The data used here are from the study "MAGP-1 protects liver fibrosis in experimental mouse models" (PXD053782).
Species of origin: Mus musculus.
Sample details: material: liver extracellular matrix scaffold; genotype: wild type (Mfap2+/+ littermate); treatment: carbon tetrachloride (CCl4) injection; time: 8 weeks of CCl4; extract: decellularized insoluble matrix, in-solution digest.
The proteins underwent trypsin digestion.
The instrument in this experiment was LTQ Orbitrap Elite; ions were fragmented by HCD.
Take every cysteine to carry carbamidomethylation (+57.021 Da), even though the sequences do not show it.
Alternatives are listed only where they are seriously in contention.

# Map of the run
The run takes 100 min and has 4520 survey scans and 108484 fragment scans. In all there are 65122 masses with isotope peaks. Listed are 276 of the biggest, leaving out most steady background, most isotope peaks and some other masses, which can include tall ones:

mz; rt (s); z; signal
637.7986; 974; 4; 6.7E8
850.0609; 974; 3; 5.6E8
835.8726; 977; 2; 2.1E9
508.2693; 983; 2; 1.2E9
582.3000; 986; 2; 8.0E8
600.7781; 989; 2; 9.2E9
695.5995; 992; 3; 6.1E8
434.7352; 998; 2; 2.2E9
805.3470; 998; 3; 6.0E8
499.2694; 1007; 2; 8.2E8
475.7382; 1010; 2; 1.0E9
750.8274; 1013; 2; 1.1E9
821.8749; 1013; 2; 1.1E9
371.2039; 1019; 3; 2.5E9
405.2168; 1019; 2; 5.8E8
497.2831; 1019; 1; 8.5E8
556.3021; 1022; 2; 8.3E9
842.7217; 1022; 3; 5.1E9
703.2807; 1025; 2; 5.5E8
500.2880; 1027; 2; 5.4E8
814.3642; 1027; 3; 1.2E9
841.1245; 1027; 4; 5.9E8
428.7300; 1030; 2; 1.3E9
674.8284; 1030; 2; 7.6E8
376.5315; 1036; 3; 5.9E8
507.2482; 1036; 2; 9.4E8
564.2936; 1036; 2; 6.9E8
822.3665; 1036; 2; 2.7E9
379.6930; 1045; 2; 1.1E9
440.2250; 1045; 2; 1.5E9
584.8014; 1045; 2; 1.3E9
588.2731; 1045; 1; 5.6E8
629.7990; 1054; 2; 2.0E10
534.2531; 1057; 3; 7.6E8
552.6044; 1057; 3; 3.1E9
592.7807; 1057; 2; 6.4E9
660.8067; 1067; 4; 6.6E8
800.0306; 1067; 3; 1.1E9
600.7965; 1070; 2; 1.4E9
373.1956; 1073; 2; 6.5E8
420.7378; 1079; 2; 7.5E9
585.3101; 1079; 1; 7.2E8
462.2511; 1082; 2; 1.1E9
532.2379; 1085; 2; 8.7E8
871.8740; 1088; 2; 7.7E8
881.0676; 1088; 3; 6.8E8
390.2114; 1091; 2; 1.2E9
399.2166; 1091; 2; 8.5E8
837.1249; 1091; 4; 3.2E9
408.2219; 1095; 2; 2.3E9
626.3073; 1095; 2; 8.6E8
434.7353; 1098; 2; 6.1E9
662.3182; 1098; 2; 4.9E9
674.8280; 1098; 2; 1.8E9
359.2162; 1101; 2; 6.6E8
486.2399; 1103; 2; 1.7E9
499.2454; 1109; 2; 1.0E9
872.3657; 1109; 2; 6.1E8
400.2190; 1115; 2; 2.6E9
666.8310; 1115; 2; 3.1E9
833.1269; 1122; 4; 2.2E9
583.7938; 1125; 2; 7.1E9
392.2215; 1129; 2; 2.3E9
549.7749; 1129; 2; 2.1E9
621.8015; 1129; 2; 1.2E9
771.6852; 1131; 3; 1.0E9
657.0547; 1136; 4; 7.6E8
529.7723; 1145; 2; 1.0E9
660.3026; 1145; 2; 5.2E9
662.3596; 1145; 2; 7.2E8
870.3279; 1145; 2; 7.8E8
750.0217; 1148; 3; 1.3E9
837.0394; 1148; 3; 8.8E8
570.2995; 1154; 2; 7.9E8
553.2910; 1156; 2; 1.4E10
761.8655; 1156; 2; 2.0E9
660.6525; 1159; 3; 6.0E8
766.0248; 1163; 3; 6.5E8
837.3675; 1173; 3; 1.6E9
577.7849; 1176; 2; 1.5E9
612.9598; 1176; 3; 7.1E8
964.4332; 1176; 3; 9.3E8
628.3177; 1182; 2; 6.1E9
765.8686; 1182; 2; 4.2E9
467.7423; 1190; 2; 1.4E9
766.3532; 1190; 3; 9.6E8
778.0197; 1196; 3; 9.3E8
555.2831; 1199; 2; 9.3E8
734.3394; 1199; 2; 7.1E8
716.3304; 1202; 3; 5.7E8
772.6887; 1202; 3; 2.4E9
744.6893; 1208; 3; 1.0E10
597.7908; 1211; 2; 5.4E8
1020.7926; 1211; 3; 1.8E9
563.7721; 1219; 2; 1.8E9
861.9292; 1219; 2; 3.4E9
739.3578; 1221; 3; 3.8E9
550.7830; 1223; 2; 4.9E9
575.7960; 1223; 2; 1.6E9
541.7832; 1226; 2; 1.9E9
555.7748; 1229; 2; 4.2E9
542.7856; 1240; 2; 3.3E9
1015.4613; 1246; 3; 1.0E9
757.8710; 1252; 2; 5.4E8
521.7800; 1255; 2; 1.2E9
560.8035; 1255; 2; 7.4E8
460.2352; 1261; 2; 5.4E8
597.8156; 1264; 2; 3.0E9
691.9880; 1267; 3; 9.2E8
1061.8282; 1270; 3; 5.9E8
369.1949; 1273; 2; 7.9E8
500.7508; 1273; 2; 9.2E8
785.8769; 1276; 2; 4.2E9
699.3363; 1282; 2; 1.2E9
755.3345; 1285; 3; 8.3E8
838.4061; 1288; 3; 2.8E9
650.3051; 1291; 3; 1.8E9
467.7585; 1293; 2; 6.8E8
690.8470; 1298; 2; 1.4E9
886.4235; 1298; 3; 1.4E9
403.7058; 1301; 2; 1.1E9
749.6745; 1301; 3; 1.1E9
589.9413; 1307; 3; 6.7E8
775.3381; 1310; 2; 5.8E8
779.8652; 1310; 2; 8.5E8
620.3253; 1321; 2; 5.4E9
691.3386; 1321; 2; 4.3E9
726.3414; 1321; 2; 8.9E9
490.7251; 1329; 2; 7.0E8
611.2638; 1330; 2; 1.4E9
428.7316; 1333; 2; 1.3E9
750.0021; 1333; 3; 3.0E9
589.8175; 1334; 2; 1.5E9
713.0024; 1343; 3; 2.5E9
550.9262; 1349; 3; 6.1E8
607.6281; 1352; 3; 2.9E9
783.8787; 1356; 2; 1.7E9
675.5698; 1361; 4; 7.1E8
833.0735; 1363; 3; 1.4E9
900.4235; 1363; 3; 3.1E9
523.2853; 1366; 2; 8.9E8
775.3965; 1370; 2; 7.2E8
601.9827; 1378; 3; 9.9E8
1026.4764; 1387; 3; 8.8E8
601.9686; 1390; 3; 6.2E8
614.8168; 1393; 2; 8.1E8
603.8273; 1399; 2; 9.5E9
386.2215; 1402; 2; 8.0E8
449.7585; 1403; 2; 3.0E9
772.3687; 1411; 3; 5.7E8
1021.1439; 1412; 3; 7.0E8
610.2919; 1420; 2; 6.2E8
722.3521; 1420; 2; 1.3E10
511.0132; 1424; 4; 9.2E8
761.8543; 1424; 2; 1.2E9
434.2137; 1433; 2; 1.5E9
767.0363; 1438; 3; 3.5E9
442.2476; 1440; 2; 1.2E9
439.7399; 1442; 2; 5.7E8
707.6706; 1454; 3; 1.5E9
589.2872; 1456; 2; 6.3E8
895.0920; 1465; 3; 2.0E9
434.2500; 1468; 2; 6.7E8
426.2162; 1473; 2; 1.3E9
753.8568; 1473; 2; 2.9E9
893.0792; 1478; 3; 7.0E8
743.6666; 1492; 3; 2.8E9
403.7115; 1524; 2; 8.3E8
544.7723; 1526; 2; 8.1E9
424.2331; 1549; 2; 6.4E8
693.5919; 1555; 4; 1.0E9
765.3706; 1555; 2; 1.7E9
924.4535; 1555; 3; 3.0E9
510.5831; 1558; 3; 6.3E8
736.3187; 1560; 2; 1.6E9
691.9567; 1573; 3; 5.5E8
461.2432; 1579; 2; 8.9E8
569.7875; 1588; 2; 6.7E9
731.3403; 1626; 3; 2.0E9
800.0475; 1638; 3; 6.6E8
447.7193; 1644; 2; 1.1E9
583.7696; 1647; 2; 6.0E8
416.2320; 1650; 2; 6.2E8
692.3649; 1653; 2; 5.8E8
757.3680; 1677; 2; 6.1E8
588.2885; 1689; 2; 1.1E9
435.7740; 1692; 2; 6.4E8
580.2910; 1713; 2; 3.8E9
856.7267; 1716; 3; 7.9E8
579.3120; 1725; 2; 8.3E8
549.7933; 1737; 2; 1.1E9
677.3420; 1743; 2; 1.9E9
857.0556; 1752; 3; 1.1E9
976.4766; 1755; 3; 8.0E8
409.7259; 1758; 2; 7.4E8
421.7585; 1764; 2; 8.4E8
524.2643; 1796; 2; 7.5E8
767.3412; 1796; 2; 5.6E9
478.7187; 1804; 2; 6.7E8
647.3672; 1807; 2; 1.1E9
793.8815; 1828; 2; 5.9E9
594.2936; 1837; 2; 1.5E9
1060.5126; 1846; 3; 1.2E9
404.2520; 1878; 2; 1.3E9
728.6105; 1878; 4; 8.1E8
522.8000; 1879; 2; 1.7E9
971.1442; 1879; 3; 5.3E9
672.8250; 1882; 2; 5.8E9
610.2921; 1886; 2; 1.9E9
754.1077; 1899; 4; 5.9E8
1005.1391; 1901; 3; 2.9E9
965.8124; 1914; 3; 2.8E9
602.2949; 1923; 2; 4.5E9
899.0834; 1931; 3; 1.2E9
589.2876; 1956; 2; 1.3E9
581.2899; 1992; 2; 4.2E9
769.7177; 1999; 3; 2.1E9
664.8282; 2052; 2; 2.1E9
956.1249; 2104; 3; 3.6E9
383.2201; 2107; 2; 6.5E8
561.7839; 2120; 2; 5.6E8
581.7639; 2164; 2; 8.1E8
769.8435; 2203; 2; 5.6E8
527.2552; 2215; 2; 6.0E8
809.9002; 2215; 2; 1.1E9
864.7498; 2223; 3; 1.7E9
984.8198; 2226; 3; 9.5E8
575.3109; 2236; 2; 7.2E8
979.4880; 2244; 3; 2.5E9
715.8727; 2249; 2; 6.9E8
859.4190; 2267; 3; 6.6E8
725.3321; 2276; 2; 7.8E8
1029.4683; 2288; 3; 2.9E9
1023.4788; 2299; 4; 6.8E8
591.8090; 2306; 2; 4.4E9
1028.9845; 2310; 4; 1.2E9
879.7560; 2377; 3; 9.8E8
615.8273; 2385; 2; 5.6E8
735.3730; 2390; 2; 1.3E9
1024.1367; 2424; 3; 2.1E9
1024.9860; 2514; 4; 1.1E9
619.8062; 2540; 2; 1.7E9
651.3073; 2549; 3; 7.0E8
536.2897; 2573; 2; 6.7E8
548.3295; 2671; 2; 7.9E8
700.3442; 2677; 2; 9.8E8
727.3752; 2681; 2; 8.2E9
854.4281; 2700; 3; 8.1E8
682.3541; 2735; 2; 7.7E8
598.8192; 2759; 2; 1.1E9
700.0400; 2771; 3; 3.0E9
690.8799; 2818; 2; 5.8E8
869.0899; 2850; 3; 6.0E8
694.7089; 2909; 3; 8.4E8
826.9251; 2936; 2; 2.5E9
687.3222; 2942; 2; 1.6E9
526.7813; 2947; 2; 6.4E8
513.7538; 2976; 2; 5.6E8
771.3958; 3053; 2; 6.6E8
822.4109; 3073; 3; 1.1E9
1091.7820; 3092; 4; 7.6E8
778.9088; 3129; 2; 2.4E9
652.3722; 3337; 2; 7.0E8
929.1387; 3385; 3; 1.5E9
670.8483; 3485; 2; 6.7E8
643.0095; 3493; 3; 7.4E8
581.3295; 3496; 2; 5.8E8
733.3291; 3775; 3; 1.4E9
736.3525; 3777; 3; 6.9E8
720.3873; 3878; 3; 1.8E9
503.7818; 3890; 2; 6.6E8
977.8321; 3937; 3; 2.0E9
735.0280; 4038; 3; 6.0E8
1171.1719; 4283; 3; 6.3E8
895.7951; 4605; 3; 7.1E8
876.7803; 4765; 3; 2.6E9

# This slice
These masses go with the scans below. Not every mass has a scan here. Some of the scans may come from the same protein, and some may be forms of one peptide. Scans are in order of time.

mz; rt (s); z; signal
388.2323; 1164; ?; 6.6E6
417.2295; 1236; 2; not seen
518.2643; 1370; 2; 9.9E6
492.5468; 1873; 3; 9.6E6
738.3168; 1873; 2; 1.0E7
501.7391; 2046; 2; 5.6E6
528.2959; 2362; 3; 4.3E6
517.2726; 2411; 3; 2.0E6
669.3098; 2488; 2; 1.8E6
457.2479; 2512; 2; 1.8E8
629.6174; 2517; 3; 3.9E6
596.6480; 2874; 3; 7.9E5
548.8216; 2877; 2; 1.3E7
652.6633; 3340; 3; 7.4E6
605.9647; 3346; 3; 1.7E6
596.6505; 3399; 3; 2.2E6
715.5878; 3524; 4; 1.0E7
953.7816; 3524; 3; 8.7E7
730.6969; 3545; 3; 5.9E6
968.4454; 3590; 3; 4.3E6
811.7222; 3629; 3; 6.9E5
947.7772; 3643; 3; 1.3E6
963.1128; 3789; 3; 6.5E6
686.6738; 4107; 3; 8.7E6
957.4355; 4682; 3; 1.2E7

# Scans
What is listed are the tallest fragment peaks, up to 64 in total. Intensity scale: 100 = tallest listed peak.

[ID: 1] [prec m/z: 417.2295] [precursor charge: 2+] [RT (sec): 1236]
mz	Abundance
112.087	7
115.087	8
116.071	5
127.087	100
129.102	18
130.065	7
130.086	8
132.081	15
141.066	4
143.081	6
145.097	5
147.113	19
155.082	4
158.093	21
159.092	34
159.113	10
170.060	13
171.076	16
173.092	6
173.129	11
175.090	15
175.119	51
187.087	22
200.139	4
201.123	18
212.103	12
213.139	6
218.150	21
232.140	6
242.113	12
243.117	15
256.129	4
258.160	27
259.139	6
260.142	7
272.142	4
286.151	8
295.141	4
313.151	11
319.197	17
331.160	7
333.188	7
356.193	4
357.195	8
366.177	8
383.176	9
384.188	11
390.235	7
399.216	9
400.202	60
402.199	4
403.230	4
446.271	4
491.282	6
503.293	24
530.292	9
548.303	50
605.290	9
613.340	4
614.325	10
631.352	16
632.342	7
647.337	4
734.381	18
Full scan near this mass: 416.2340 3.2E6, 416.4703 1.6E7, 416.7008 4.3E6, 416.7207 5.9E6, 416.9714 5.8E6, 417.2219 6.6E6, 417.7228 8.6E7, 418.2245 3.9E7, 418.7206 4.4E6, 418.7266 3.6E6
Matched peaks: 147.113: y1 +K | 218.150: y2 +A | 319.197: y3 +T | 390.235: y4 +A | 491.282: y5 +T | 548.303: y6 +G | 734.381: y7 +W | 286.151: b2 +VW | 129.102: y1-H2O | 130.086: y1-NH3 | 200.139: y2-H2O | 201.123: y2-NH3 | 530.292: y6-H2O | 258.160: a2 | 331.160: GTAT internal | 159.092: imm. W
First choice: VWGTATAK, probability 0.99
Probable co-eluting peptide: AMQGLTGR (2+, m/z 417.22): 175.119: y1 | 232.140: y2 | 333.188: y3 | 446.271: y4 | 503.293: y5 | 631.352: y6

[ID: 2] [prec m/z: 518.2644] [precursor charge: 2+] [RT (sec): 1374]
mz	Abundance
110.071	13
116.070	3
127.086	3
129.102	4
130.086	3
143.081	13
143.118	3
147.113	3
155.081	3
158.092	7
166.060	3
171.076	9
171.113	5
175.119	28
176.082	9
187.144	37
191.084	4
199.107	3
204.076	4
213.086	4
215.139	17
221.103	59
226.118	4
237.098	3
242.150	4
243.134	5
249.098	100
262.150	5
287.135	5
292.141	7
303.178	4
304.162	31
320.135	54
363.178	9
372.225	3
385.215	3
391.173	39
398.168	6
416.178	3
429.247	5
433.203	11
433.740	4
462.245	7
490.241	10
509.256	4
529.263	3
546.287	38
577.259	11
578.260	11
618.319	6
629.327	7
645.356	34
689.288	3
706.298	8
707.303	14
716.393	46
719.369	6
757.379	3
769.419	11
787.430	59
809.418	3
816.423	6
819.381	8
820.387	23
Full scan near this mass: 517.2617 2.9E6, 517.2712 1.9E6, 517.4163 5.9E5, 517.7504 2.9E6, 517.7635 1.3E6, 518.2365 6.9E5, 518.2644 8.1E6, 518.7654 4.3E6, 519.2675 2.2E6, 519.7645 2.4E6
Matched peaks: 175.119: y1 +R | 304.162: y2 +E | 433.203: y3 +E | 546.287: y4 +L | 645.356: y5 +V | 716.393: y6 +A | 787.430: y7 +A | 249.098: b2 +(pyro)-QH | 320.135: b3 +A | 391.173: b4 +A | 490.241: b5 +V | 158.092: y1-NH3 | 287.135: y2-NH3 | 416.178: y3-NH3 | 529.263: y4-NH3 | 769.419: y7-H2O | 385.215: y7-H2O++ | 221.103: a2 | 292.141: a3 | 363.178: a4 | 462.245: a5 | 509.256: precursor-H2O++ | 143.081: AA internal | 143.118: AV-CO internal | 171.113: AV internal | 215.139: LE-CO internal | 242.150: AAV internal | 243.134: LE internal | 110.071: imm. H
First choice: (pyro)-QHAAVLEER, probability 0.99

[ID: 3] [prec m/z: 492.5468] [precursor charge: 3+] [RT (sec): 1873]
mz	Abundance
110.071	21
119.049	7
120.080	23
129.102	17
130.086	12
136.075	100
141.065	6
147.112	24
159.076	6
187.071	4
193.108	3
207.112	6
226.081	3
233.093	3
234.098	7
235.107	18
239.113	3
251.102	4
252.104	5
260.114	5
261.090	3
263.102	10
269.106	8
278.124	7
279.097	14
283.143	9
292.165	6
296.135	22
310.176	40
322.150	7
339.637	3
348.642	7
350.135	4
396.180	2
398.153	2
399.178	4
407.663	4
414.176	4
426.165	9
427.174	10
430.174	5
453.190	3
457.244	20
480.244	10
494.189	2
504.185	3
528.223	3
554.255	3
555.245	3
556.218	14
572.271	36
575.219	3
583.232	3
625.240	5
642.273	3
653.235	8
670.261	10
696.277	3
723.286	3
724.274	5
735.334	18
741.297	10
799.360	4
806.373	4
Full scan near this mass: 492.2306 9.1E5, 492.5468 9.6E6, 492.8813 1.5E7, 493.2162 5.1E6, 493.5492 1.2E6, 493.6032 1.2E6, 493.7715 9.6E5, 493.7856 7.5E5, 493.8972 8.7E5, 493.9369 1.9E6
Matched peaks: 147.112: y1 +K | 310.176: y2 +Y | 457.244: y3 +F | 572.271: y4 +D | 735.334: y5 +Y | 806.373: y6 +A | 159.076: b2 +GT | 296.135: b3 +H | 427.174: b4 +M | 556.218: b5 +E | 670.261: b6 +N | 741.297: b7 +A | 129.102: y1-H2O | 130.086: y1-NH3 | 292.165: y2-H2O | 554.255: y4-H2O | 555.245: y4-NH3 | 141.065: b2-H2O | 278.124: b3-H2O | 653.235: b6-NH3 | 723.286: b7-H2O | 724.274: b7-NH3 | 575.219: b10-NH3++ | 399.178: a4 | 528.223: a5 | 207.112: AY-CO internal | 233.093: ME-CO internal | 235.107: AY internal | 239.113: TH internal | 251.102: YD-CO internal | 261.090: ME internal | 263.102: DF internal | 269.106: HM internal | 279.097: YD internal | 350.135: AYD internal | 426.165: YDF internal | 110.071: imm. H | 120.080: imm. F | 136.075: imm. Y
First choice: GTHMENAYDFYK, probability 0.99

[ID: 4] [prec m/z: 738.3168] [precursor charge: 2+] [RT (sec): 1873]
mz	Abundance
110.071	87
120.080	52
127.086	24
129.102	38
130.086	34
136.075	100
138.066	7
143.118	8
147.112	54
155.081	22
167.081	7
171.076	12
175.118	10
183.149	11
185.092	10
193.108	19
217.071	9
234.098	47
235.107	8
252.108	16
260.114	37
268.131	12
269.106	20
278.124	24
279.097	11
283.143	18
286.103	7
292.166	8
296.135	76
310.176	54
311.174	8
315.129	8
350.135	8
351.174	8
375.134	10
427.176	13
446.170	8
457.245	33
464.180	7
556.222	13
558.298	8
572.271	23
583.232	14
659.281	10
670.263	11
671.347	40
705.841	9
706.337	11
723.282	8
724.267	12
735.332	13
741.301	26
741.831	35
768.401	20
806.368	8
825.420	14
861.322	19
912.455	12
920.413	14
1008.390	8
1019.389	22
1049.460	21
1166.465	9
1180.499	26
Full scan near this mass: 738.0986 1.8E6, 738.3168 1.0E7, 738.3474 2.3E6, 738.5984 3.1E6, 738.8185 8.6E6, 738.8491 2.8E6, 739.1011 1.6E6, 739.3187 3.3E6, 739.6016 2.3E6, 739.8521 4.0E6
Same neutral mass as scan 3, in a different charge state and at about the same time. Recurring here: that scan's b6, b7, y1, y2, y3, y4, y5 and y6.
Matched peaks: 147.112: y1 +K | 310.176: y2 +Y | 457.245: y3 +F | 572.271: y4 +D | 735.332: y5 +Y | 806.368: y6 +A | 920.413: y7 +N | 1049.460: y8 +E | 1180.499: y9 +M | 659.281: y10++ +H | 296.135: b3 +GTH | 427.176: b4 +M | 556.222: b5 +E | 670.263: b6 +N | 741.301: b7 +A | 1019.389: b9 +YD | 1166.465: b10 +F | 129.102: y1-H2O | 130.086: y1-NH3 | 292.166: y2-H2O | 278.124: b3-H2O | 723.282: b7-H2O | 724.267: b7-NH3 | 235.107: AY internal | 269.106: HM internal | 279.097: YD internal | 315.129: ENA internal | 350.135: AYD internal | 375.134: MEN internal | 446.170: MENA internal | 464.180: NAYD internal | 110.071: imm. H | 120.080: imm. F | 136.075: imm. Y
First choice: GTHMENAYDFYK, probability 0.99

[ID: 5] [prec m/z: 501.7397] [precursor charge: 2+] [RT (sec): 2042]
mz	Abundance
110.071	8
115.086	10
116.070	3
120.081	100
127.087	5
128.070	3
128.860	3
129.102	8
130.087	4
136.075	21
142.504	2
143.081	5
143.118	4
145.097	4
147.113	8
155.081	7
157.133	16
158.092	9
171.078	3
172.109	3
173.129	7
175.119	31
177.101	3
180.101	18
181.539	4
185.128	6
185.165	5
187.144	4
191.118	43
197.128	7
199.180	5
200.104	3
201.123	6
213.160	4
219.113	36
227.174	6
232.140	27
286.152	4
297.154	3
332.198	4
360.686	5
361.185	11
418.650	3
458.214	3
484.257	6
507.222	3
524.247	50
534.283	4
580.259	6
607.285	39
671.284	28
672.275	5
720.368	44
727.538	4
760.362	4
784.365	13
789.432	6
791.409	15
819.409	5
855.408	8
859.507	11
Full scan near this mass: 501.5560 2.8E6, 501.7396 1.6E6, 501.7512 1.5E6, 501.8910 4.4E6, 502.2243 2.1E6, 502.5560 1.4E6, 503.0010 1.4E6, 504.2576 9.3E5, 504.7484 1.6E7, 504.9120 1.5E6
Matched peaks: 175.119: y1 +R | 232.140: y2 +G | 361.185: y3 +E | 524.247: y4 +Y | 671.284: y5 +M(ox) | 784.365: y6 +L | 855.408: y7 +A | 219.113: b2 +FA | 332.198: b3 +L | 158.092: y1-NH3 | 507.222: y4-NH3 | 607.285: y5-CH4SO | 720.368: y6-CH4SO | 791.409: y7-CH4SO | 191.118: a2 | 157.133: AL-CO internal | 185.128: AL internal | 120.081: imm. F | 136.075: imm. Y
First choice: FALM(ox)YEGR, probability 0.99

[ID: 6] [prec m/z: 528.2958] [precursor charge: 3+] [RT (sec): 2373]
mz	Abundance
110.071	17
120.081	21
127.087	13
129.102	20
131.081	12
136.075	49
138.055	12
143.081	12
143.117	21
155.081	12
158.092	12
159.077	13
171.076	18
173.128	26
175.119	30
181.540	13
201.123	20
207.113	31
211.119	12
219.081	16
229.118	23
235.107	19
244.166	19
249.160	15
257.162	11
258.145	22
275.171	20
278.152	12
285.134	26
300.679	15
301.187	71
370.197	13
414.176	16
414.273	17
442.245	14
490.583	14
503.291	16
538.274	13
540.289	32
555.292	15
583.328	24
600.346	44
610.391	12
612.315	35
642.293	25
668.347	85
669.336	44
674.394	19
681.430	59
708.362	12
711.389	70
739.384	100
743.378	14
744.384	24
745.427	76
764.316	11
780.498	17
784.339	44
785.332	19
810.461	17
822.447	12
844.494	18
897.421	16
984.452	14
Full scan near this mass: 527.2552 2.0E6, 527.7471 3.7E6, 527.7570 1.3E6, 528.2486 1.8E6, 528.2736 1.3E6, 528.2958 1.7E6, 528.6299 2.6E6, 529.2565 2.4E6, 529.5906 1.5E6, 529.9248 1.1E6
Matched peaks: 244.166: y2 +PK | 301.187: y3 +G | 414.273: y4 +I | 674.394: y6 +M(ox)L | 745.427: y7 +A | 844.494: y8 +V | 540.289: b6 | 668.347: b8 +AG | 739.384: b9 +A | 370.197: b9++ | 129.102: y1-H2O | 610.391: y6-CH4SO | 681.430: y7-CH4SO | 780.498: y8-CH4SO | 211.119: b2-NH3 | 711.389: a9
First choice: ARPTGGAGAVAM(ox)LIGPK, probability 0.99

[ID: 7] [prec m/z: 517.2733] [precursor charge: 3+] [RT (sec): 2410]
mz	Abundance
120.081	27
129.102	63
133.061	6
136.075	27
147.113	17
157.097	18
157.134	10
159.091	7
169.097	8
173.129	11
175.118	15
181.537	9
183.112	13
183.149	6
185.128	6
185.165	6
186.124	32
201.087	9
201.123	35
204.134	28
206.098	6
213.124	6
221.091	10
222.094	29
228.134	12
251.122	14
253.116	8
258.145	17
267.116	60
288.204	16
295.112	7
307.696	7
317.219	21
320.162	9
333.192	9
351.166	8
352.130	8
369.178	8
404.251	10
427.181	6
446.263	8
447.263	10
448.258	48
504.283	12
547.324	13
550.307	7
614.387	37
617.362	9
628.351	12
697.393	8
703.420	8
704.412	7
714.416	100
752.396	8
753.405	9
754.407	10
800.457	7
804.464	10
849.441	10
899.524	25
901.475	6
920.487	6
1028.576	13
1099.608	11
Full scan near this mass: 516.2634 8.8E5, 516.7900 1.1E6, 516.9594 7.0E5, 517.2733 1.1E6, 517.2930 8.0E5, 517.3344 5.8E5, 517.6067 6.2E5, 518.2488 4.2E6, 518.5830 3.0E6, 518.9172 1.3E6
Matched peaks: 175.118: y1 +R | 288.204: y2 +L | 504.283: y4 +SE | 617.362: y5 +L | 714.416: y6 +P | 899.524: y8 +GK | 1028.576: y9 +E | 1099.608: y10 +A | 550.307: y10++ | 628.351: y12++ +GV | 295.112: b2 +MY | 352.130: b3 +G | 697.393: y6-NH3 | 267.116: a2 | 228.134: GVA internal | 320.162: YGV internal | 136.075: imm. Y
First choice: MYGVAEGKPLSELR, probability 0.99

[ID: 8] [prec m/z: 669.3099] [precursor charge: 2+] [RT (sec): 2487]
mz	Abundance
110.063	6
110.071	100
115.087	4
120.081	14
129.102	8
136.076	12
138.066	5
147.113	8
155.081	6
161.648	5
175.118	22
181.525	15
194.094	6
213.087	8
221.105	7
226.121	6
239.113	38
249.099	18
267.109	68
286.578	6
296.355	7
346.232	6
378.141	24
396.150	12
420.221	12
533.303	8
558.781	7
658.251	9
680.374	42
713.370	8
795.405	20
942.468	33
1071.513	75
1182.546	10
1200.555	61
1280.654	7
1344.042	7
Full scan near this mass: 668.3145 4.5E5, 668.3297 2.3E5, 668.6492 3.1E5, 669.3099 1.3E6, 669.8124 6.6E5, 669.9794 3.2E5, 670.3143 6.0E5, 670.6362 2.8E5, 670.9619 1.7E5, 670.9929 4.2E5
Matched peaks: 175.118: y1 +R | 420.221: y4 +SGT | 533.303: y5 +I | 680.374: y6 +F | 795.405: y7 +D | 942.468: y8 +F | 1071.513: y9 +E | 1200.555: y10 +E | 267.109: b2 +HE | 396.150: b3 +E | 658.251: b5 +FD | 1182.546: y10-H2O | 249.099: b2-H2O | 378.141: b3-H2O | 239.113: a2 | 110.071: imm. H | 120.081: imm. F
First choice: HEEFDFISGTR, probability 0.99

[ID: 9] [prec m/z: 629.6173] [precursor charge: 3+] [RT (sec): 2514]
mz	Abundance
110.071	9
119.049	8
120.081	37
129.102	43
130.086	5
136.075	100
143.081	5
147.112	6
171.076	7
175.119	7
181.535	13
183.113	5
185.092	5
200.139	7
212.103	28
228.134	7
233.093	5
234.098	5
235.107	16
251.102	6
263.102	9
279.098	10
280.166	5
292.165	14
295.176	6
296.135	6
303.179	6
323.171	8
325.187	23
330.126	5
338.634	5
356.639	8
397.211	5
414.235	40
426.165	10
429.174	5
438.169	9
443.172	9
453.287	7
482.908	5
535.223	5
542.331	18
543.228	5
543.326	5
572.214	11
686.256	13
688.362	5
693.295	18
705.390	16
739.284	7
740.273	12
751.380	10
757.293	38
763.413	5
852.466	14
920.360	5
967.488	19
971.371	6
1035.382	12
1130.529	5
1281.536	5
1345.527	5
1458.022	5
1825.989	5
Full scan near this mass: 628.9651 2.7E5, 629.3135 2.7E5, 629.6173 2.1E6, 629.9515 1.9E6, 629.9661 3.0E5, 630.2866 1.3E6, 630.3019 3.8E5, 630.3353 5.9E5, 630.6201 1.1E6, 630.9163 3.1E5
Matched peaks: 414.235: y4 | 542.331: y5 +K | 705.390: y6 +Y | 852.466: y7 +F | 967.488: y8 +D | 296.135: b3 +GTH | 443.172: b4 +M(ox) | 572.214: b5 +E | 686.256: b6 +N | 757.293: b7 +A | 920.360: b8 +Y | 1035.382: b9 +D | 1345.527: b11 +FY | 397.211: y4-NH3 | 688.362: y6-NH3 | 693.295: b7-CH4SO | 739.284: b7-H2O | 740.273: b7-NH3 | 200.139: NL-CO internal | 212.103: PN internal | 228.134: NL internal | 235.107: AY internal | 251.102: YD-CO internal | 263.102: DF internal | 279.098: YD internal | 292.165: YK internal | 325.187: PNL internal | 426.165: YDF internal | 110.071: imm. H | 120.081: imm. F | 136.075: imm. Y
First choice: GTHM(ox)ENAYDFYKPNLA, probability 0.99

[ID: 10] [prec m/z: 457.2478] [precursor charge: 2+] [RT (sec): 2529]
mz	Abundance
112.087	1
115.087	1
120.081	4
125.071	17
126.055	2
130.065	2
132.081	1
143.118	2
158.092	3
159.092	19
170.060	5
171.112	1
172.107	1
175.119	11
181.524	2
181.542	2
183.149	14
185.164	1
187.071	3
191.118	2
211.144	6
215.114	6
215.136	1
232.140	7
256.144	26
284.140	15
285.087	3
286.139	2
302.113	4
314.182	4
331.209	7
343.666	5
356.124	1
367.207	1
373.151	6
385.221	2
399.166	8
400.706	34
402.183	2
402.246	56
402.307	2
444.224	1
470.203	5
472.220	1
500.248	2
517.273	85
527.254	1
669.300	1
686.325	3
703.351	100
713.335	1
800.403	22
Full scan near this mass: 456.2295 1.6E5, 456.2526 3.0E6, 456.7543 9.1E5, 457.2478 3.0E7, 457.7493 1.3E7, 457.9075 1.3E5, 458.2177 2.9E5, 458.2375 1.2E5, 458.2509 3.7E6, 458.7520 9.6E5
Matched peaks: 175.119: y1 +R | 232.140: y2 +G | 331.209: y3 +V | 402.246: y4 +A | 517.273: y5 +D | 703.351: y6 +W | 800.403: y7 +P | 400.706: y7++ | 211.144: b2 +LP | 158.092: y1-NH3 | 215.114: y2-NH3 | 314.182: y3-NH3 | 385.221: y4-NH3 | 500.248: y5-NH3 | 686.325: y6-NH3 | 343.666: y6-NH3++ | 183.149: a2 | 143.118: AV-CO internal | 171.112: AV internal | 187.071: DA internal | 256.144: PW-CO internal | 284.140: PW internal | 286.139: DAV internal | 302.113: WD internal | 373.151: WDA internal | 399.166: PWD internal | 470.203: PWDA internal | 472.220: WDAV internal | 112.087: imm. R-NH3 | 159.092: imm. W
First choice: LPWDAVGR, probability 0.99

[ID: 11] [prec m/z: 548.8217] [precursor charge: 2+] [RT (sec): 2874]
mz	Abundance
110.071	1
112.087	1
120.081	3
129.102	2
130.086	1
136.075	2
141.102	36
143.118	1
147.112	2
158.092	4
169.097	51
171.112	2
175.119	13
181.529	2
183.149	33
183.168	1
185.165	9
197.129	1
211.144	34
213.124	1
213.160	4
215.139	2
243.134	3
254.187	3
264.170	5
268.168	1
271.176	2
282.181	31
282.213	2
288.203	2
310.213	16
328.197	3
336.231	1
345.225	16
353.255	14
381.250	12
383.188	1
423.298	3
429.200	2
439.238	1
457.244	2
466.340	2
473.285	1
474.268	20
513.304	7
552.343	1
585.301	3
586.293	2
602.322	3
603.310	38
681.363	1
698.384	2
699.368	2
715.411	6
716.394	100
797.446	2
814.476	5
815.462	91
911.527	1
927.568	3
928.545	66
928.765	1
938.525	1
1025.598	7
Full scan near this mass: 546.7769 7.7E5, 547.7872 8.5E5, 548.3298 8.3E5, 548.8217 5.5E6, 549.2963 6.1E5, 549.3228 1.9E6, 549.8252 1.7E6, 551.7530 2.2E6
Matched peaks: 175.119: y1 +R | 288.203: y2 +L | 345.225: y3 +G | 474.268: y4 +Q(deam) | 603.310: y5 +E | 716.394: y6 +L | 815.462: y7 +V | 928.545: y8 +L | 1025.598: y9 +P | 513.304: y9++ | 169.097: b2 +AP | 282.181: b3 +L | 381.250: b4 +V | 158.092: y1-NH3 | 271.176: y2-NH3 | 328.197: y3-NH3 | 457.244: y4-NH3 | 585.301: y5-H2O | 698.384: y6-H2O | 699.368: y6-NH3 | 797.446: y7-H2O | 911.527: y8-NH3 | 264.170: b3-H2O | 141.102: a2 | 254.187: a3 | 353.255: a4 | 143.118: GL-CO internal | 171.112: GL internal | 183.149: PL-CO internal | 185.165: LV-CO internal | 211.144: PL internal | 213.160: LV internal | 215.139: LE-CO internal | 243.134: LE internal | 310.213: PLV internal | 423.298: PLVL internal | 429.200: LEQ(deam)G internal | 552.343: PLVLE internal | 112.087: imm. R-NH3
First choice: APLVLEQ(deam)GLR, probability 0.99

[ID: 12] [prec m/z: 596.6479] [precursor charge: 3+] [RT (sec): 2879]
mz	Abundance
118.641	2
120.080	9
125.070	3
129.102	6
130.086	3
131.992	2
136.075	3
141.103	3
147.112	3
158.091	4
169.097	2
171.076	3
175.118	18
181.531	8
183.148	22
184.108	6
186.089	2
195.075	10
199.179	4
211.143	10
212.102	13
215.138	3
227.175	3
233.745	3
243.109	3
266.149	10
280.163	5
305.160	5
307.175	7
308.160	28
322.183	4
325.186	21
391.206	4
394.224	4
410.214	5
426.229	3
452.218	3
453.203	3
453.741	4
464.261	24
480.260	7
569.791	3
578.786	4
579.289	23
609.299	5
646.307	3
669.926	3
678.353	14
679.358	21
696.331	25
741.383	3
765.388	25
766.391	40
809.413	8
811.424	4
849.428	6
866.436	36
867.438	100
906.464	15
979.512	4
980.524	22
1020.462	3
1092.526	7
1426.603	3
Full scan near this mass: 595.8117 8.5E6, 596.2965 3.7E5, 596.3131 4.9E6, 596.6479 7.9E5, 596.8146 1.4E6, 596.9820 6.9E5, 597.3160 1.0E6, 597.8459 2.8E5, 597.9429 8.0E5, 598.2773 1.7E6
Matched peaks: 175.118: y1 +R | 322.183: y2 +F | 480.260: y4 +TG | 609.299: y5 +E | 696.331: y6 +S | 809.413: y7 +L | 906.464: y8 +P | 453.741: y8++ | 1092.526: y10 +DA | 227.175: b2 +II | 811.424: b8 | 979.512: b10 +AP | 158.091: y1-NH3 | 305.160: y2-NH3 | 199.179: a2 | 120.080: imm. F
First choice: IIQGQGVDAPLSETGFR, probability 0.99

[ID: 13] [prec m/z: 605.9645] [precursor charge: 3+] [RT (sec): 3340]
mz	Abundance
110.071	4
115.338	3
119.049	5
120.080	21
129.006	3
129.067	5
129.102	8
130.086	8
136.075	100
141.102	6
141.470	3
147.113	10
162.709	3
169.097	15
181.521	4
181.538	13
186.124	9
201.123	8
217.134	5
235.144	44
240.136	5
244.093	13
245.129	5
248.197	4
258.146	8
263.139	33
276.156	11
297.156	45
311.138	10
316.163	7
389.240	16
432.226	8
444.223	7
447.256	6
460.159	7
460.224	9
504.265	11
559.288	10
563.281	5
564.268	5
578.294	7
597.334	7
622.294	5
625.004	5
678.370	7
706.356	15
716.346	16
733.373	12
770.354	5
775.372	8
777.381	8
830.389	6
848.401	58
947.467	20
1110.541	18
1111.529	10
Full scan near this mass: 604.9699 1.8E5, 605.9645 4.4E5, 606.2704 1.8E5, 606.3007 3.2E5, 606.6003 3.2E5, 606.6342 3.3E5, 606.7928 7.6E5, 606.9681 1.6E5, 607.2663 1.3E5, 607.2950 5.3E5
Matched peaks: 147.113: y1 +K | 276.156: y2 +E | 389.240: y3 +L | 504.265: y4 +D | 733.373: y6 +QT | 848.401: y7 +D | 947.467: y8 +V | 1110.541: y9 +Y | 777.381: y13++ | 263.139: b2 +VY | 578.294: b5 +FPA | 706.356: b6 +Q | 129.102: y1-H2O | 130.086: y1-NH3 | 258.146: y2-H2O | 716.346: y6-NH3 | 830.389: y7-H2O | 245.129: b2-H2O | 235.144: a2 | 141.102: PA-CO internal | 169.097: PA internal | 244.093: DQ internal | 297.156: PAQ internal | 311.138: YF internal | 444.223: FPAQ internal | 559.288: PAQYV internal | 120.080: imm. F | 136.075: imm. Y
First choice: VYFPAQYVDQTDLEK, probability 0.99

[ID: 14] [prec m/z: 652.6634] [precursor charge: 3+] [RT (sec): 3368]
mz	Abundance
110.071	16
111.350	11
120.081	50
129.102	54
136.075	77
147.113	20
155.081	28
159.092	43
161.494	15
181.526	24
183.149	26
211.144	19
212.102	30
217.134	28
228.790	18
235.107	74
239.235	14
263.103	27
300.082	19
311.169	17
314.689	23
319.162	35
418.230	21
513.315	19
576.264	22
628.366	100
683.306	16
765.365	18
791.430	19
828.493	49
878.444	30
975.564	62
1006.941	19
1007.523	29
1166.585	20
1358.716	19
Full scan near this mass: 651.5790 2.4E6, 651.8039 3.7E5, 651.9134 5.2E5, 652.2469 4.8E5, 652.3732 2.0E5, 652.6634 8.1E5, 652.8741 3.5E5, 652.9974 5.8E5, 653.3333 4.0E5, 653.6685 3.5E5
Matched peaks: 147.113: y1 +K | 319.162: y3 +DG | 418.230: y4 +V | 628.366: y6 +PL | 314.689: y6++ | 791.430: y7 +Y | 263.103: b2 +DF | 765.365: b6 | 878.444: b7 +L | 129.102: y1-H2O | 235.107: a2 | 183.149: PL-CO internal | 211.144: PL internal | 212.102: PN internal | 120.081: imm. F | 136.075: imm. Y
First choice: DFYKPNLASEYPLVDGK, probability 0.99

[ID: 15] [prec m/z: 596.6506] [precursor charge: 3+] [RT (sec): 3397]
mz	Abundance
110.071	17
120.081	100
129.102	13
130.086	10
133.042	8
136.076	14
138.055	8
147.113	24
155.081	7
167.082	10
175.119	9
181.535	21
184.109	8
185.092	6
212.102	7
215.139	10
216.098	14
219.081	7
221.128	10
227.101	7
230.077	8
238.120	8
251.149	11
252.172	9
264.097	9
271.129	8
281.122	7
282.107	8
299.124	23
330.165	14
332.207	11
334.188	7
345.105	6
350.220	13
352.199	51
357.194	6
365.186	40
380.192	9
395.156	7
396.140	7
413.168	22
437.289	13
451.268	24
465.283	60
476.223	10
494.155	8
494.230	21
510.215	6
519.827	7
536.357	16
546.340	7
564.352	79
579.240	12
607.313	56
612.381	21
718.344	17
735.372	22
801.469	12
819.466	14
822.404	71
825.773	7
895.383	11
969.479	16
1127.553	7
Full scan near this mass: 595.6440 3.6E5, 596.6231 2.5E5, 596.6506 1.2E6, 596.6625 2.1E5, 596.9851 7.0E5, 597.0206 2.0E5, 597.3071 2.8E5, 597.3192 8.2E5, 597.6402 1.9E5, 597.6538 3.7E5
Matched peaks: 147.113: y1 +K | 365.186: y3 +SM | 494.230: y4 +E | 607.313: y5 +L | 735.372: y6 +Q | 822.404: y7 +S | 969.479: y8 +F | 215.139: b2 +IT | 352.199: b3 +H | 465.283: b4 +L | 564.352: b5 +V | 129.102: y1-H2O | 130.086: y1-NH3 | 476.223: y4-H2O | 718.344: y6-NH3 | 334.188: b3-H2O | 546.340: b5-H2O | 801.469: b8-H2O | 437.289: a4 | 536.357: a5 | 155.081: PG internal | 216.098: SQ internal | 219.081: SM internal | 251.149: HL internal | 330.165: LES internal | 350.220: HLV internal | 451.268: THLV internal | 110.071: imm. H | 120.081: imm. F
First choice: ITHLVPGTFSQLESMK, probability 0.99

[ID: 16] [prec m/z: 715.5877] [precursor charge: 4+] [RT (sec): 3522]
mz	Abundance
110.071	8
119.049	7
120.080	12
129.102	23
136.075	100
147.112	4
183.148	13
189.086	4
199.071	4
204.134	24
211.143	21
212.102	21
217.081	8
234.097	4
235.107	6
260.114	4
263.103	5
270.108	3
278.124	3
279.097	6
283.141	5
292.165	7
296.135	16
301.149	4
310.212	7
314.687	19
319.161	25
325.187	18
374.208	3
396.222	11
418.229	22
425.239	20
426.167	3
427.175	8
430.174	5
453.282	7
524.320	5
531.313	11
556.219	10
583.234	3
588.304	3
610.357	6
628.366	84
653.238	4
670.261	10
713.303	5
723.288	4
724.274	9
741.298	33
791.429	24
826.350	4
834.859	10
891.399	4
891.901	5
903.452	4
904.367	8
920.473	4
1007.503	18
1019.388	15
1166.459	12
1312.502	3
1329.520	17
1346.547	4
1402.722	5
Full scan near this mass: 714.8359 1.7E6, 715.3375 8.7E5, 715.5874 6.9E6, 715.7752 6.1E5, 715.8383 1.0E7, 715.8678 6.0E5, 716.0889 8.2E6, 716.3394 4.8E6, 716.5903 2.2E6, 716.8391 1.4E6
Relative to scan 14, this peptide measures about 903.35 Da heavier. Shared peaks include scan 14's y1, y3, y4, y6, y6++ and y7. Shifted by that mass: scan 14's b2 to 1166.459 (b10 here).
Matched peaks: 147.112: y1 +K | 204.134: y2 +G | 319.161: y3 +D | 418.229: y4 +V | 531.313: y5 +L | 628.366: y6 +P | 314.687: y6++ | 791.429: y7 +Y | 396.222: y7++ | 920.473: y8 +E | 1007.503: y9 +S | 1402.722: y13 | 296.135: b3 +GTH | 427.175: b4 +M | 556.219: b5 +E | 670.261: b6 +N | 741.298: b7 +A | 904.367: b8 +Y | 1019.388: b9 +D | 1166.459: b10 +F | 1329.520: b11 +Y | 834.859: b14++ +KPN | 891.399: b15++ +L | 129.102: y1-H2O | 301.149: y3-H2O | 610.357: y6-H2O | 903.452: y8-NH3 | 278.124: b3-H2O | 653.238: b6-NH3 | 723.288: b7-H2O | 724.274: b7-NH3 | 1312.502: b11-NH3 | 826.350: b14-NH3++ | 713.303: a7 | 183.148: PL-CO internal | 189.086: SE-CO internal | 199.071: SE-H2O internal | 211.143: PL internal | 212.102: PN internal | 217.081: SE internal | 235.107: AY internal | 263.103: DF internal | 279.097: YD internal | 292.165: YK internal | 310.212: PLV internal | 325.187: PNL internal | 374.208: YPL internal | 425.239: PLVD internal | 426.167: YDF internal | 453.282: KPNL internal | 110.071: imm. H | 120.080: imm. F | 136.075: imm. Y | 891.901: b15++ 13C
First choice: GTHMENAYDFYKPNLASEYPLVDGK, probability 0.99

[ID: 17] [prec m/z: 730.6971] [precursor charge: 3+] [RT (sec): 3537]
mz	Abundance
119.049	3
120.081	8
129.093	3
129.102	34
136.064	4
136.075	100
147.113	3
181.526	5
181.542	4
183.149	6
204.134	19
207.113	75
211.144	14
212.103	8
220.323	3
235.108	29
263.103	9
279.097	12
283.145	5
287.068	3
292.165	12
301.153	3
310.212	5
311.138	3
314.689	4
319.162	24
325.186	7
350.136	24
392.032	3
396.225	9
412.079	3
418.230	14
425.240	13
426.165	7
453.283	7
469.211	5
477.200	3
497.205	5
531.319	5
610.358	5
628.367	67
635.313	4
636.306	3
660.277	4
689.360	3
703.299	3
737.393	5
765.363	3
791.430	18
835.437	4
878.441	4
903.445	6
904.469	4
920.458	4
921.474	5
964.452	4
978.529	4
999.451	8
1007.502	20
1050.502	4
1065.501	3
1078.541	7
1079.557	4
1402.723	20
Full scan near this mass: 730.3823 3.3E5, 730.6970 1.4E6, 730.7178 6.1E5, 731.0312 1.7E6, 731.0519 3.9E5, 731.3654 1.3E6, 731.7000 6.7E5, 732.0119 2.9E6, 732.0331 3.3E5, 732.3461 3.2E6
Relative to scan 14, the neutral mass is about 234.10 Da heavier. Recurring here: scan 14's y1, y3, y4, y6, y6++ and y7. Shifted by that mass: scan 14's b2 to 497.205 (b4 here), b6 to 999.451 (b8 here).
Matched peaks: 147.113: y1 +K | 204.134: y2 +G | 319.162: y3 +D | 418.230: y4 +V | 531.319: y5 +L | 628.367: y6 +P | 314.689: y6++ | 791.430: y7 +Y | 396.225: y7++ | 920.458: y8 +E | 1007.502: y9 +S | 1078.541: y10 +A | 1402.723: y13 +PNL | 235.108: b2 +AY | 350.136: b3 +D | 497.205: b4 +F | 660.277: b5 +Y | 999.451: b8 +KPN | 129.102: y1-H2O | 301.153: y3-H2O | 610.358: y6-H2O | 903.445: y8-NH3 | 207.113: a2 | 469.211: a4 | 183.149: PL-CO internal | 211.144: PL internal | 212.103: PN internal | 263.103: DF internal | 279.097: YD internal | 283.145: FY-CO internal | 292.165: YK internal | 310.212: PLV internal | 311.138: FY internal | 325.186: PNL internal | 425.240: PLVD internal | 426.165: YDF internal | 453.283: KPNL internal | 477.200: SEYP internal | 120.081: imm. F | 136.075: imm. Y
First choice: AYDFYKPNLASEYPLVDGK, probability 0.99

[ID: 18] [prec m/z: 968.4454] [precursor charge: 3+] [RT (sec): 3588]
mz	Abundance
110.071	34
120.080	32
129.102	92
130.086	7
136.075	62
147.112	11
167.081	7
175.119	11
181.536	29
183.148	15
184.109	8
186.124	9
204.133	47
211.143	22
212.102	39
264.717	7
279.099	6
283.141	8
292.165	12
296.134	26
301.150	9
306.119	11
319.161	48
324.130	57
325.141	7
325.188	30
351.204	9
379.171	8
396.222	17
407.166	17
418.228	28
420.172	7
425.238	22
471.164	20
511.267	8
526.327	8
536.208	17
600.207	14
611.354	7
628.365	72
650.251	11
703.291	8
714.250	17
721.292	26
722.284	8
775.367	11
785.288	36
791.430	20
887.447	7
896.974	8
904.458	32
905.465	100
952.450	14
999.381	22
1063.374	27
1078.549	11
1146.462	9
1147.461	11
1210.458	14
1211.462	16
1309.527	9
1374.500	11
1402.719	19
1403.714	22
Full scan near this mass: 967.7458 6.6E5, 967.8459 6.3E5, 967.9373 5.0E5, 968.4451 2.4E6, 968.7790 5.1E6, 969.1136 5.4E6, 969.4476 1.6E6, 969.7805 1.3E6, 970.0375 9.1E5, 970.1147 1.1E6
Compared with scan 16, this peptide measures about 43.99 Da heavier. The peaks in common include scan 16's y1, y2, y3, y4, y6, y7, y7++ and y13. Moved by the same mass: scan 16's b4 to 471.164, b5 to 600.207, b6 to 714.250, b7 to 785.288, b9 to 1063.374.
Matched peaks: 147.112: y1 +K | 204.133: y2 +G | 319.161: y3 +D | 418.228: y4 +V | 628.365: y6 +PL | 791.430: y7 +Y | 396.222: y7++ | 1078.549: y10 +ASE | 1402.719: y13 +PNL | 324.130: b3 +(fo)-GTH | 471.164: b4 +M(ox) | 600.207: b5 +E | 714.250: b6 +N | 785.288: b7 +A | 1063.374: b9 +YD | 129.102: y1-H2O | 130.086: y1-NH3 | 186.124: y2-H2O | 301.150: y3-H2O | 306.119: b3-H2O | 407.166: b4-CH4SO | 536.208: b5-CH4SO | 650.251: b6-CH4SO | 721.292: b7-CH4SO | 999.381: b9-CH4SO | 296.134: a3 | 183.148: PL-CO internal | 184.109: PN-CO internal | 211.143: PL internal | 212.102: PN internal | 279.099: YD internal | 292.165: YK internal | 325.188: PNL internal | 425.238: PLVD internal | 110.071: imm. H | 120.080: imm. F | 136.075: imm. Y | 1403.714: y13 13C
First choice: (fo)-GTHM(ox)ENAYDFYKPNLASEYPLVDGK, probability 0.85

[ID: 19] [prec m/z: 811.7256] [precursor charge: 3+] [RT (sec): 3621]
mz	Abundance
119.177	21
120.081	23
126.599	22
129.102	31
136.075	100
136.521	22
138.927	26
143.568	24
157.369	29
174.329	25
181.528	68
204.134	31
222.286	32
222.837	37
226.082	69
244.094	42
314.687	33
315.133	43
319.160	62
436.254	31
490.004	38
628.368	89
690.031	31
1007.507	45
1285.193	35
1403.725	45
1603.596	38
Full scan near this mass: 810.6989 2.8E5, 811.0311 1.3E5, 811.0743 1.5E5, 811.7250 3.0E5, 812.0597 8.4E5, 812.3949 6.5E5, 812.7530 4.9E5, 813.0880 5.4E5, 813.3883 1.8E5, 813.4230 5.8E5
Relative to scan 17, the neutral mass is about 243.09 Da heavier. Shared peaks include scan 17's y2, y3, y6, y6++ and y9.
Matched peaks: 204.134: y2 +GK | 319.160: y3 +D | 628.368: y6 +PLV | 314.687: y6++ | 1007.507: y9 +SEY | 244.094: b2 +EN | 315.133: b3 +A | 129.102: y1-H2O | 226.082: b2-H2O | 120.081: imm. F | 136.075: imm. Y
First choice: ENAYDFYKPNLASEYPLVDGK, probability 0.90

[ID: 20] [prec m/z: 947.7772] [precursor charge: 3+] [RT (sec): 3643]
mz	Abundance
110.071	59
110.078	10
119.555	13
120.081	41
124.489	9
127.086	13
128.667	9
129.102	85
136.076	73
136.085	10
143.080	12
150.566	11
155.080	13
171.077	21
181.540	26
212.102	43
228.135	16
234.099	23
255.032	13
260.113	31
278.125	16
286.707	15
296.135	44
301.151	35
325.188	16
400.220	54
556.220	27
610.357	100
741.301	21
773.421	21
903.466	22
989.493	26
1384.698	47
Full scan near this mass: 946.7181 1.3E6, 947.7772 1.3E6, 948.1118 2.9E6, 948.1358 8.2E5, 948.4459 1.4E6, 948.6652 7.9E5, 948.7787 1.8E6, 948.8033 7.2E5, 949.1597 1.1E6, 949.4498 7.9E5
Matched peaks: 301.151: y3 +D(-h2o)GK | 400.220: y4 +V | 610.357: y6 +PL | 773.421: y7 +Y | 989.493: y9 +SE | 296.135: b3 +GTH | 556.220: b5 +ME | 741.301: b7 +NA | 129.102: y1-H2O | 903.466: y16-NH3++ | 278.125: b3-H2O | 212.102: PN internal | 228.135: NL internal | 325.188: PNL internal | 110.071: imm. H | 120.081: imm. F | 136.076: imm. Y
First choice: GTHMENAYDFYKPNLASEYPLVD(-h2o)GK, probability 0.40

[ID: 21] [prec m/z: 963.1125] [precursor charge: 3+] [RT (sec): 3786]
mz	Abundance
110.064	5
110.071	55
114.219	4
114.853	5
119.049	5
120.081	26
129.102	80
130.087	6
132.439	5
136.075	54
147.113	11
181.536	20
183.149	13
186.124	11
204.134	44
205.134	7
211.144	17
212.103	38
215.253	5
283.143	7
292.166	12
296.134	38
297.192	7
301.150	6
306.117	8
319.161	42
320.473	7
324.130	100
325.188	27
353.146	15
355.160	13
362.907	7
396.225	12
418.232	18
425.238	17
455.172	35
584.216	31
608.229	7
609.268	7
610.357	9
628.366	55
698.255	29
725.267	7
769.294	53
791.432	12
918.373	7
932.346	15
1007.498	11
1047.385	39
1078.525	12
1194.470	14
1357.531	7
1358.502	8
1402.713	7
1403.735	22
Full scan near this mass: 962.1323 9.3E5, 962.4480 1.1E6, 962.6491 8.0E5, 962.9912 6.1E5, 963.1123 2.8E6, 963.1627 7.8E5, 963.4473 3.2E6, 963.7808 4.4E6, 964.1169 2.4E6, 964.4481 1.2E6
Against scan 18, the neutral mass is about 16.00 Da lighter. The peaks in common include scan 18's y2, y3, y4, y6, y7, y7++, y10 and y13. Moved by the same mass: that scan's b4 to 455.172, b5 to 584.216, b6 to 698.255, b7 to 769.294, b9 to 1047.385.
Matched peaks: 147.113: y1 +K | 204.134: y2 +G | 319.161: y3 +D | 418.232: y4 +V | 628.366: y6 +PL | 791.432: y7 +Y | 396.225: y7++ | 1007.498: y9 +SE | 1078.525: y10 +A | 1402.713: y13 +PNL | 324.130: b3 +(fo)-GTH | 455.172: b4 +M | 584.216: b5 +E | 698.255: b6 +N | 769.294: b7 +A | 932.346: b8 +Y | 1047.385: b9 +D | 1194.470: b10 +F | 1357.531: b11 +Y | 129.102: y1-H2O | 130.087: y1-NH3 | 186.124: y2-H2O | 301.150: y3-H2O | 610.357: y6-H2O | 306.117: b3-H2O | 296.134: a3 | 183.149: PL-CO internal | 211.144: PL internal | 212.103: PN internal | 292.166: YK internal | 325.188: PNL internal | 425.238: PLVD internal | 110.071: imm. H | 120.081: imm. F | 136.075: imm. Y
First choice: (fo)-GTHMENAYDFYKPNLASEYPLVDGK, probability 0.85

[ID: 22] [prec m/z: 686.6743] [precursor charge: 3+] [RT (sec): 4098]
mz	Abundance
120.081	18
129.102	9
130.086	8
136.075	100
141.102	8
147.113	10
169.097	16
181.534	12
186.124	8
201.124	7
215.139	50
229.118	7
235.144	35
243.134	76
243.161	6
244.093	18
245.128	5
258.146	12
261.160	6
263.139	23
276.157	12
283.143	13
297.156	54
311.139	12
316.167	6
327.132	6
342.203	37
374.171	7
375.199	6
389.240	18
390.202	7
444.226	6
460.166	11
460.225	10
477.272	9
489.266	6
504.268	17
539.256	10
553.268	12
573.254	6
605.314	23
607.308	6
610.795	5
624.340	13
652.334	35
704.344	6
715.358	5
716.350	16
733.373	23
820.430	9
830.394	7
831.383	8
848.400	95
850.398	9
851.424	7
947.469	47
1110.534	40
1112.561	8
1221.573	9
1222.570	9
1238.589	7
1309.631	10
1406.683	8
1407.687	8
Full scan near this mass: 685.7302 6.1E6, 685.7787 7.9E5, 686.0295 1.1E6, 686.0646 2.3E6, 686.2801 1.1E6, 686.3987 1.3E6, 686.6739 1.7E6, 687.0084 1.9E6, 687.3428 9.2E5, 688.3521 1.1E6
Compared with scan 13, this peptide measures about 242.13 Da heavier. The peaks in common include that scan's y1, y2, y3, y4, y6, y7, y8 and y9. Shifted by that mass: scan 13's b5 to 820.430 (b7 here).
Matched peaks: 147.113: y1 +K | 276.157: y2 +E | 389.240: y3 +L | 504.268: y4 +D | 605.314: y5 +T | 733.373: y6 +Q | 848.400: y7 +D | 947.469: y8 +V | 1110.534: y9 +Y | 1238.589: y10 +Q | 1309.631: y11 +A | 1406.683: y12 +P | 243.134: b2 +LE | 342.203: b3 +V | 652.334: b5 +YF | 820.430: b7 +PA | 129.102: y1-H2O | 130.086: y1-NH3 | 258.146: y2-H2O | 715.358: y6-H2O | 716.350: y6-NH3 | 830.394: y7-H2O | 1221.573: y10-NH3 | 610.795: y10-H2O++ | 850.398: y14-NH3++ | 215.139: a2 | 624.340: a5 | 141.102: PA-CO internal | 169.097: PA internal | 201.124: EV-CO internal | 229.118: EV internal | 235.144: VY-CO internal | 244.093: DQ internal | 245.128: FP internal | 263.139: VY internal | 283.143: YF-CO internal | 297.156: PAQ internal | 311.139: YF internal | 316.167: FPA internal | 444.226: FPAQ internal | 460.166: DQTD internal | 120.081: imm. F | 136.075: imm. Y | 1222.570: y10-NH3 13C | 1407.687: y12 13C
First choice: LEVYFPAQYVDQTDLEK, probability 0.99

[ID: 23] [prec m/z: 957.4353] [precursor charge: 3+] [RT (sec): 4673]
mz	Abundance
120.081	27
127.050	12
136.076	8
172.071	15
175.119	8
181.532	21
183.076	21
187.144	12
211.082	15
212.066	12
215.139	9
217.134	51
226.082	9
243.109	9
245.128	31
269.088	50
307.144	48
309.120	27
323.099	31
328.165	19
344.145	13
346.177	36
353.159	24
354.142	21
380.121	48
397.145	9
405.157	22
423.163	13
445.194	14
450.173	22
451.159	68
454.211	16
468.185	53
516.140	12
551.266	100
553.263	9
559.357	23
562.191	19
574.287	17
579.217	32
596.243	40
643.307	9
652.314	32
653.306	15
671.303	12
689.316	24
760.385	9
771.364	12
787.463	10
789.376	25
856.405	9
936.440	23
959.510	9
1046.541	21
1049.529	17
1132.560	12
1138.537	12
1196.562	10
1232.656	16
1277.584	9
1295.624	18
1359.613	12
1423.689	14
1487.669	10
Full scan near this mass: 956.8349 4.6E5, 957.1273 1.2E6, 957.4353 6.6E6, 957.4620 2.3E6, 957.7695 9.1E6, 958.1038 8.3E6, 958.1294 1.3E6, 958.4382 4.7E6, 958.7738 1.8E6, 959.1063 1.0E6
Matched peaks: 307.144: y2 +CK | 454.211: y3 +F | 551.266: y4 +P | 652.314: y5 +T | 789.376: y6 +H | 936.440: y7 +F | 1049.529: y8 +I | 1196.562: y9 +M(ox) | 1359.613: y10 +Y | 1487.669: y11 +Q | 183.076: b2 +(pyro)-QA | 354.142: b4 +GN | 468.185: b5 +N | 596.243: b6 +Q | 771.364: y6-H2O | 1132.560: y9-CH4SO | 1295.624: y10-CH4SO | 1423.689: y11-CH4SO | 450.173: b5-H2O | 451.159: b5-NH3 | 579.217: b6-NH3 | 172.071: GN internal | 187.144: TL-CO internal | 215.139: TL internal | 217.134: PF-CO internal | 243.109: NQ internal | 245.128: PF internal | 328.165: PFT-H2O internal | 344.145: LDD internal | 346.177: PFT internal | 405.157: PFC internal | 445.194: TLDD internal | 574.287: PFTLD internal | 689.316: PFTLDD internal | 120.081: imm. F | 136.076: imm. Y
First choice: (pyro)-QAGNNQPFTLDDVQYM(ox)IFHTPFCK, probability 0.99

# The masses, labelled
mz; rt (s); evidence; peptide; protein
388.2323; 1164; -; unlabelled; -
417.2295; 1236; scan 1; VWGTATAK; Papss2
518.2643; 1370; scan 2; (pyro)-QHAAVLEER; Papss2
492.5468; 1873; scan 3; GTHMENAYDFYK; Hmgcs2
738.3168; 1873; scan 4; GTHMENAYDFYK; Hmgcs2
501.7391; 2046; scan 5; FALM(ox)YEGR; Papss2
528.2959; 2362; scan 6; ARPTGGAGAVAM(ox)LIGPK; Hmgcs2
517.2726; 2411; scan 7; MYGVAEGKPLSELR; Tigar
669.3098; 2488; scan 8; HEEFDFISGTR; Papss2
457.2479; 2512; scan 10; LPWDAVGR; Hmgcs2
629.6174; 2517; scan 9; GTHM(ox)ENAYDFYKPNLA; Hmgcs2
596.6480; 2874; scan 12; IIQGQGVDAPLSETGFR; Tigar
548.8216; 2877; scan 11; APLVLEQ(deam)GLR; Hmgcs2
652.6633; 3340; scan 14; DFYKPNLASEYPLVDGK; Hmgcs2
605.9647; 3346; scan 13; VYFPAQYVDQTDLEK; Hmgcs2
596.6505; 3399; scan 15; ITHLVPGTFSQLESMK; Pxdn
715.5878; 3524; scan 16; GTHMENAYDFYKPNLASEYPLVDGK; Hmgcs2
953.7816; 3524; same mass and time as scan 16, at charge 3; GTHMENAYDFYKPNLASEYPLVDGK; Hmgcs2
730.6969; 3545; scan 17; AYDFYKPNLASEYPLVDGK; Hmgcs2
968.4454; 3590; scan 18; (fo)-GTHM(ox)ENAYDFYKPNLASEYPLVDGK; Hmgcs2
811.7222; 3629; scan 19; ENAYDFYKPNLASEYPLVDGK; Hmgcs2
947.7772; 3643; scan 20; GTHMENAYDFYKPNLASEYPLVD(-h2o)GK (only a guess); Hmgcs2, if the peptide is right
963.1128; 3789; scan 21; (fo)-GTHMENAYDFYKPNLASEYPLVDGK; Hmgcs2
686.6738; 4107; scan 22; LEVYFPAQYVDQTDLEK; Hmgcs2
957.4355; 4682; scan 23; (pyro)-QAGNNQPFTLDDVQYM(ox)IFHTPFCK; Hmgcs2

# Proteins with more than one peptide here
- Scans 1, 2, 5 and 8: 4 peptides of Bifunctional 3'-phosphoadenosine 5'-phosphosulfate synthase 2 (Papss2, O88428). These scans cover residues 322-329, 351-358, 467-475 and 576-586 of its 621 residues.
- Scans 3, 4, 6, 9, 10, 11, 13, 14, 16, 17, 18, 19, 21, 22 and 23: 12 peptides of Hydroxymethylglutaryl-CoA synthase, mitochondrial (Hmgcs2, P54869). These scans cover residues 59-75, 119-126, 205-256 and 283-306 of its 508 residues. Scan 20 may belong here too.
- Scans 7 and 12: 2 peptides of Fructose-2,6-bisphosphatase TIGAR (Tigar, Q8BZA9). These scans cover residues 21-37 and 91-104 of its 269 residues.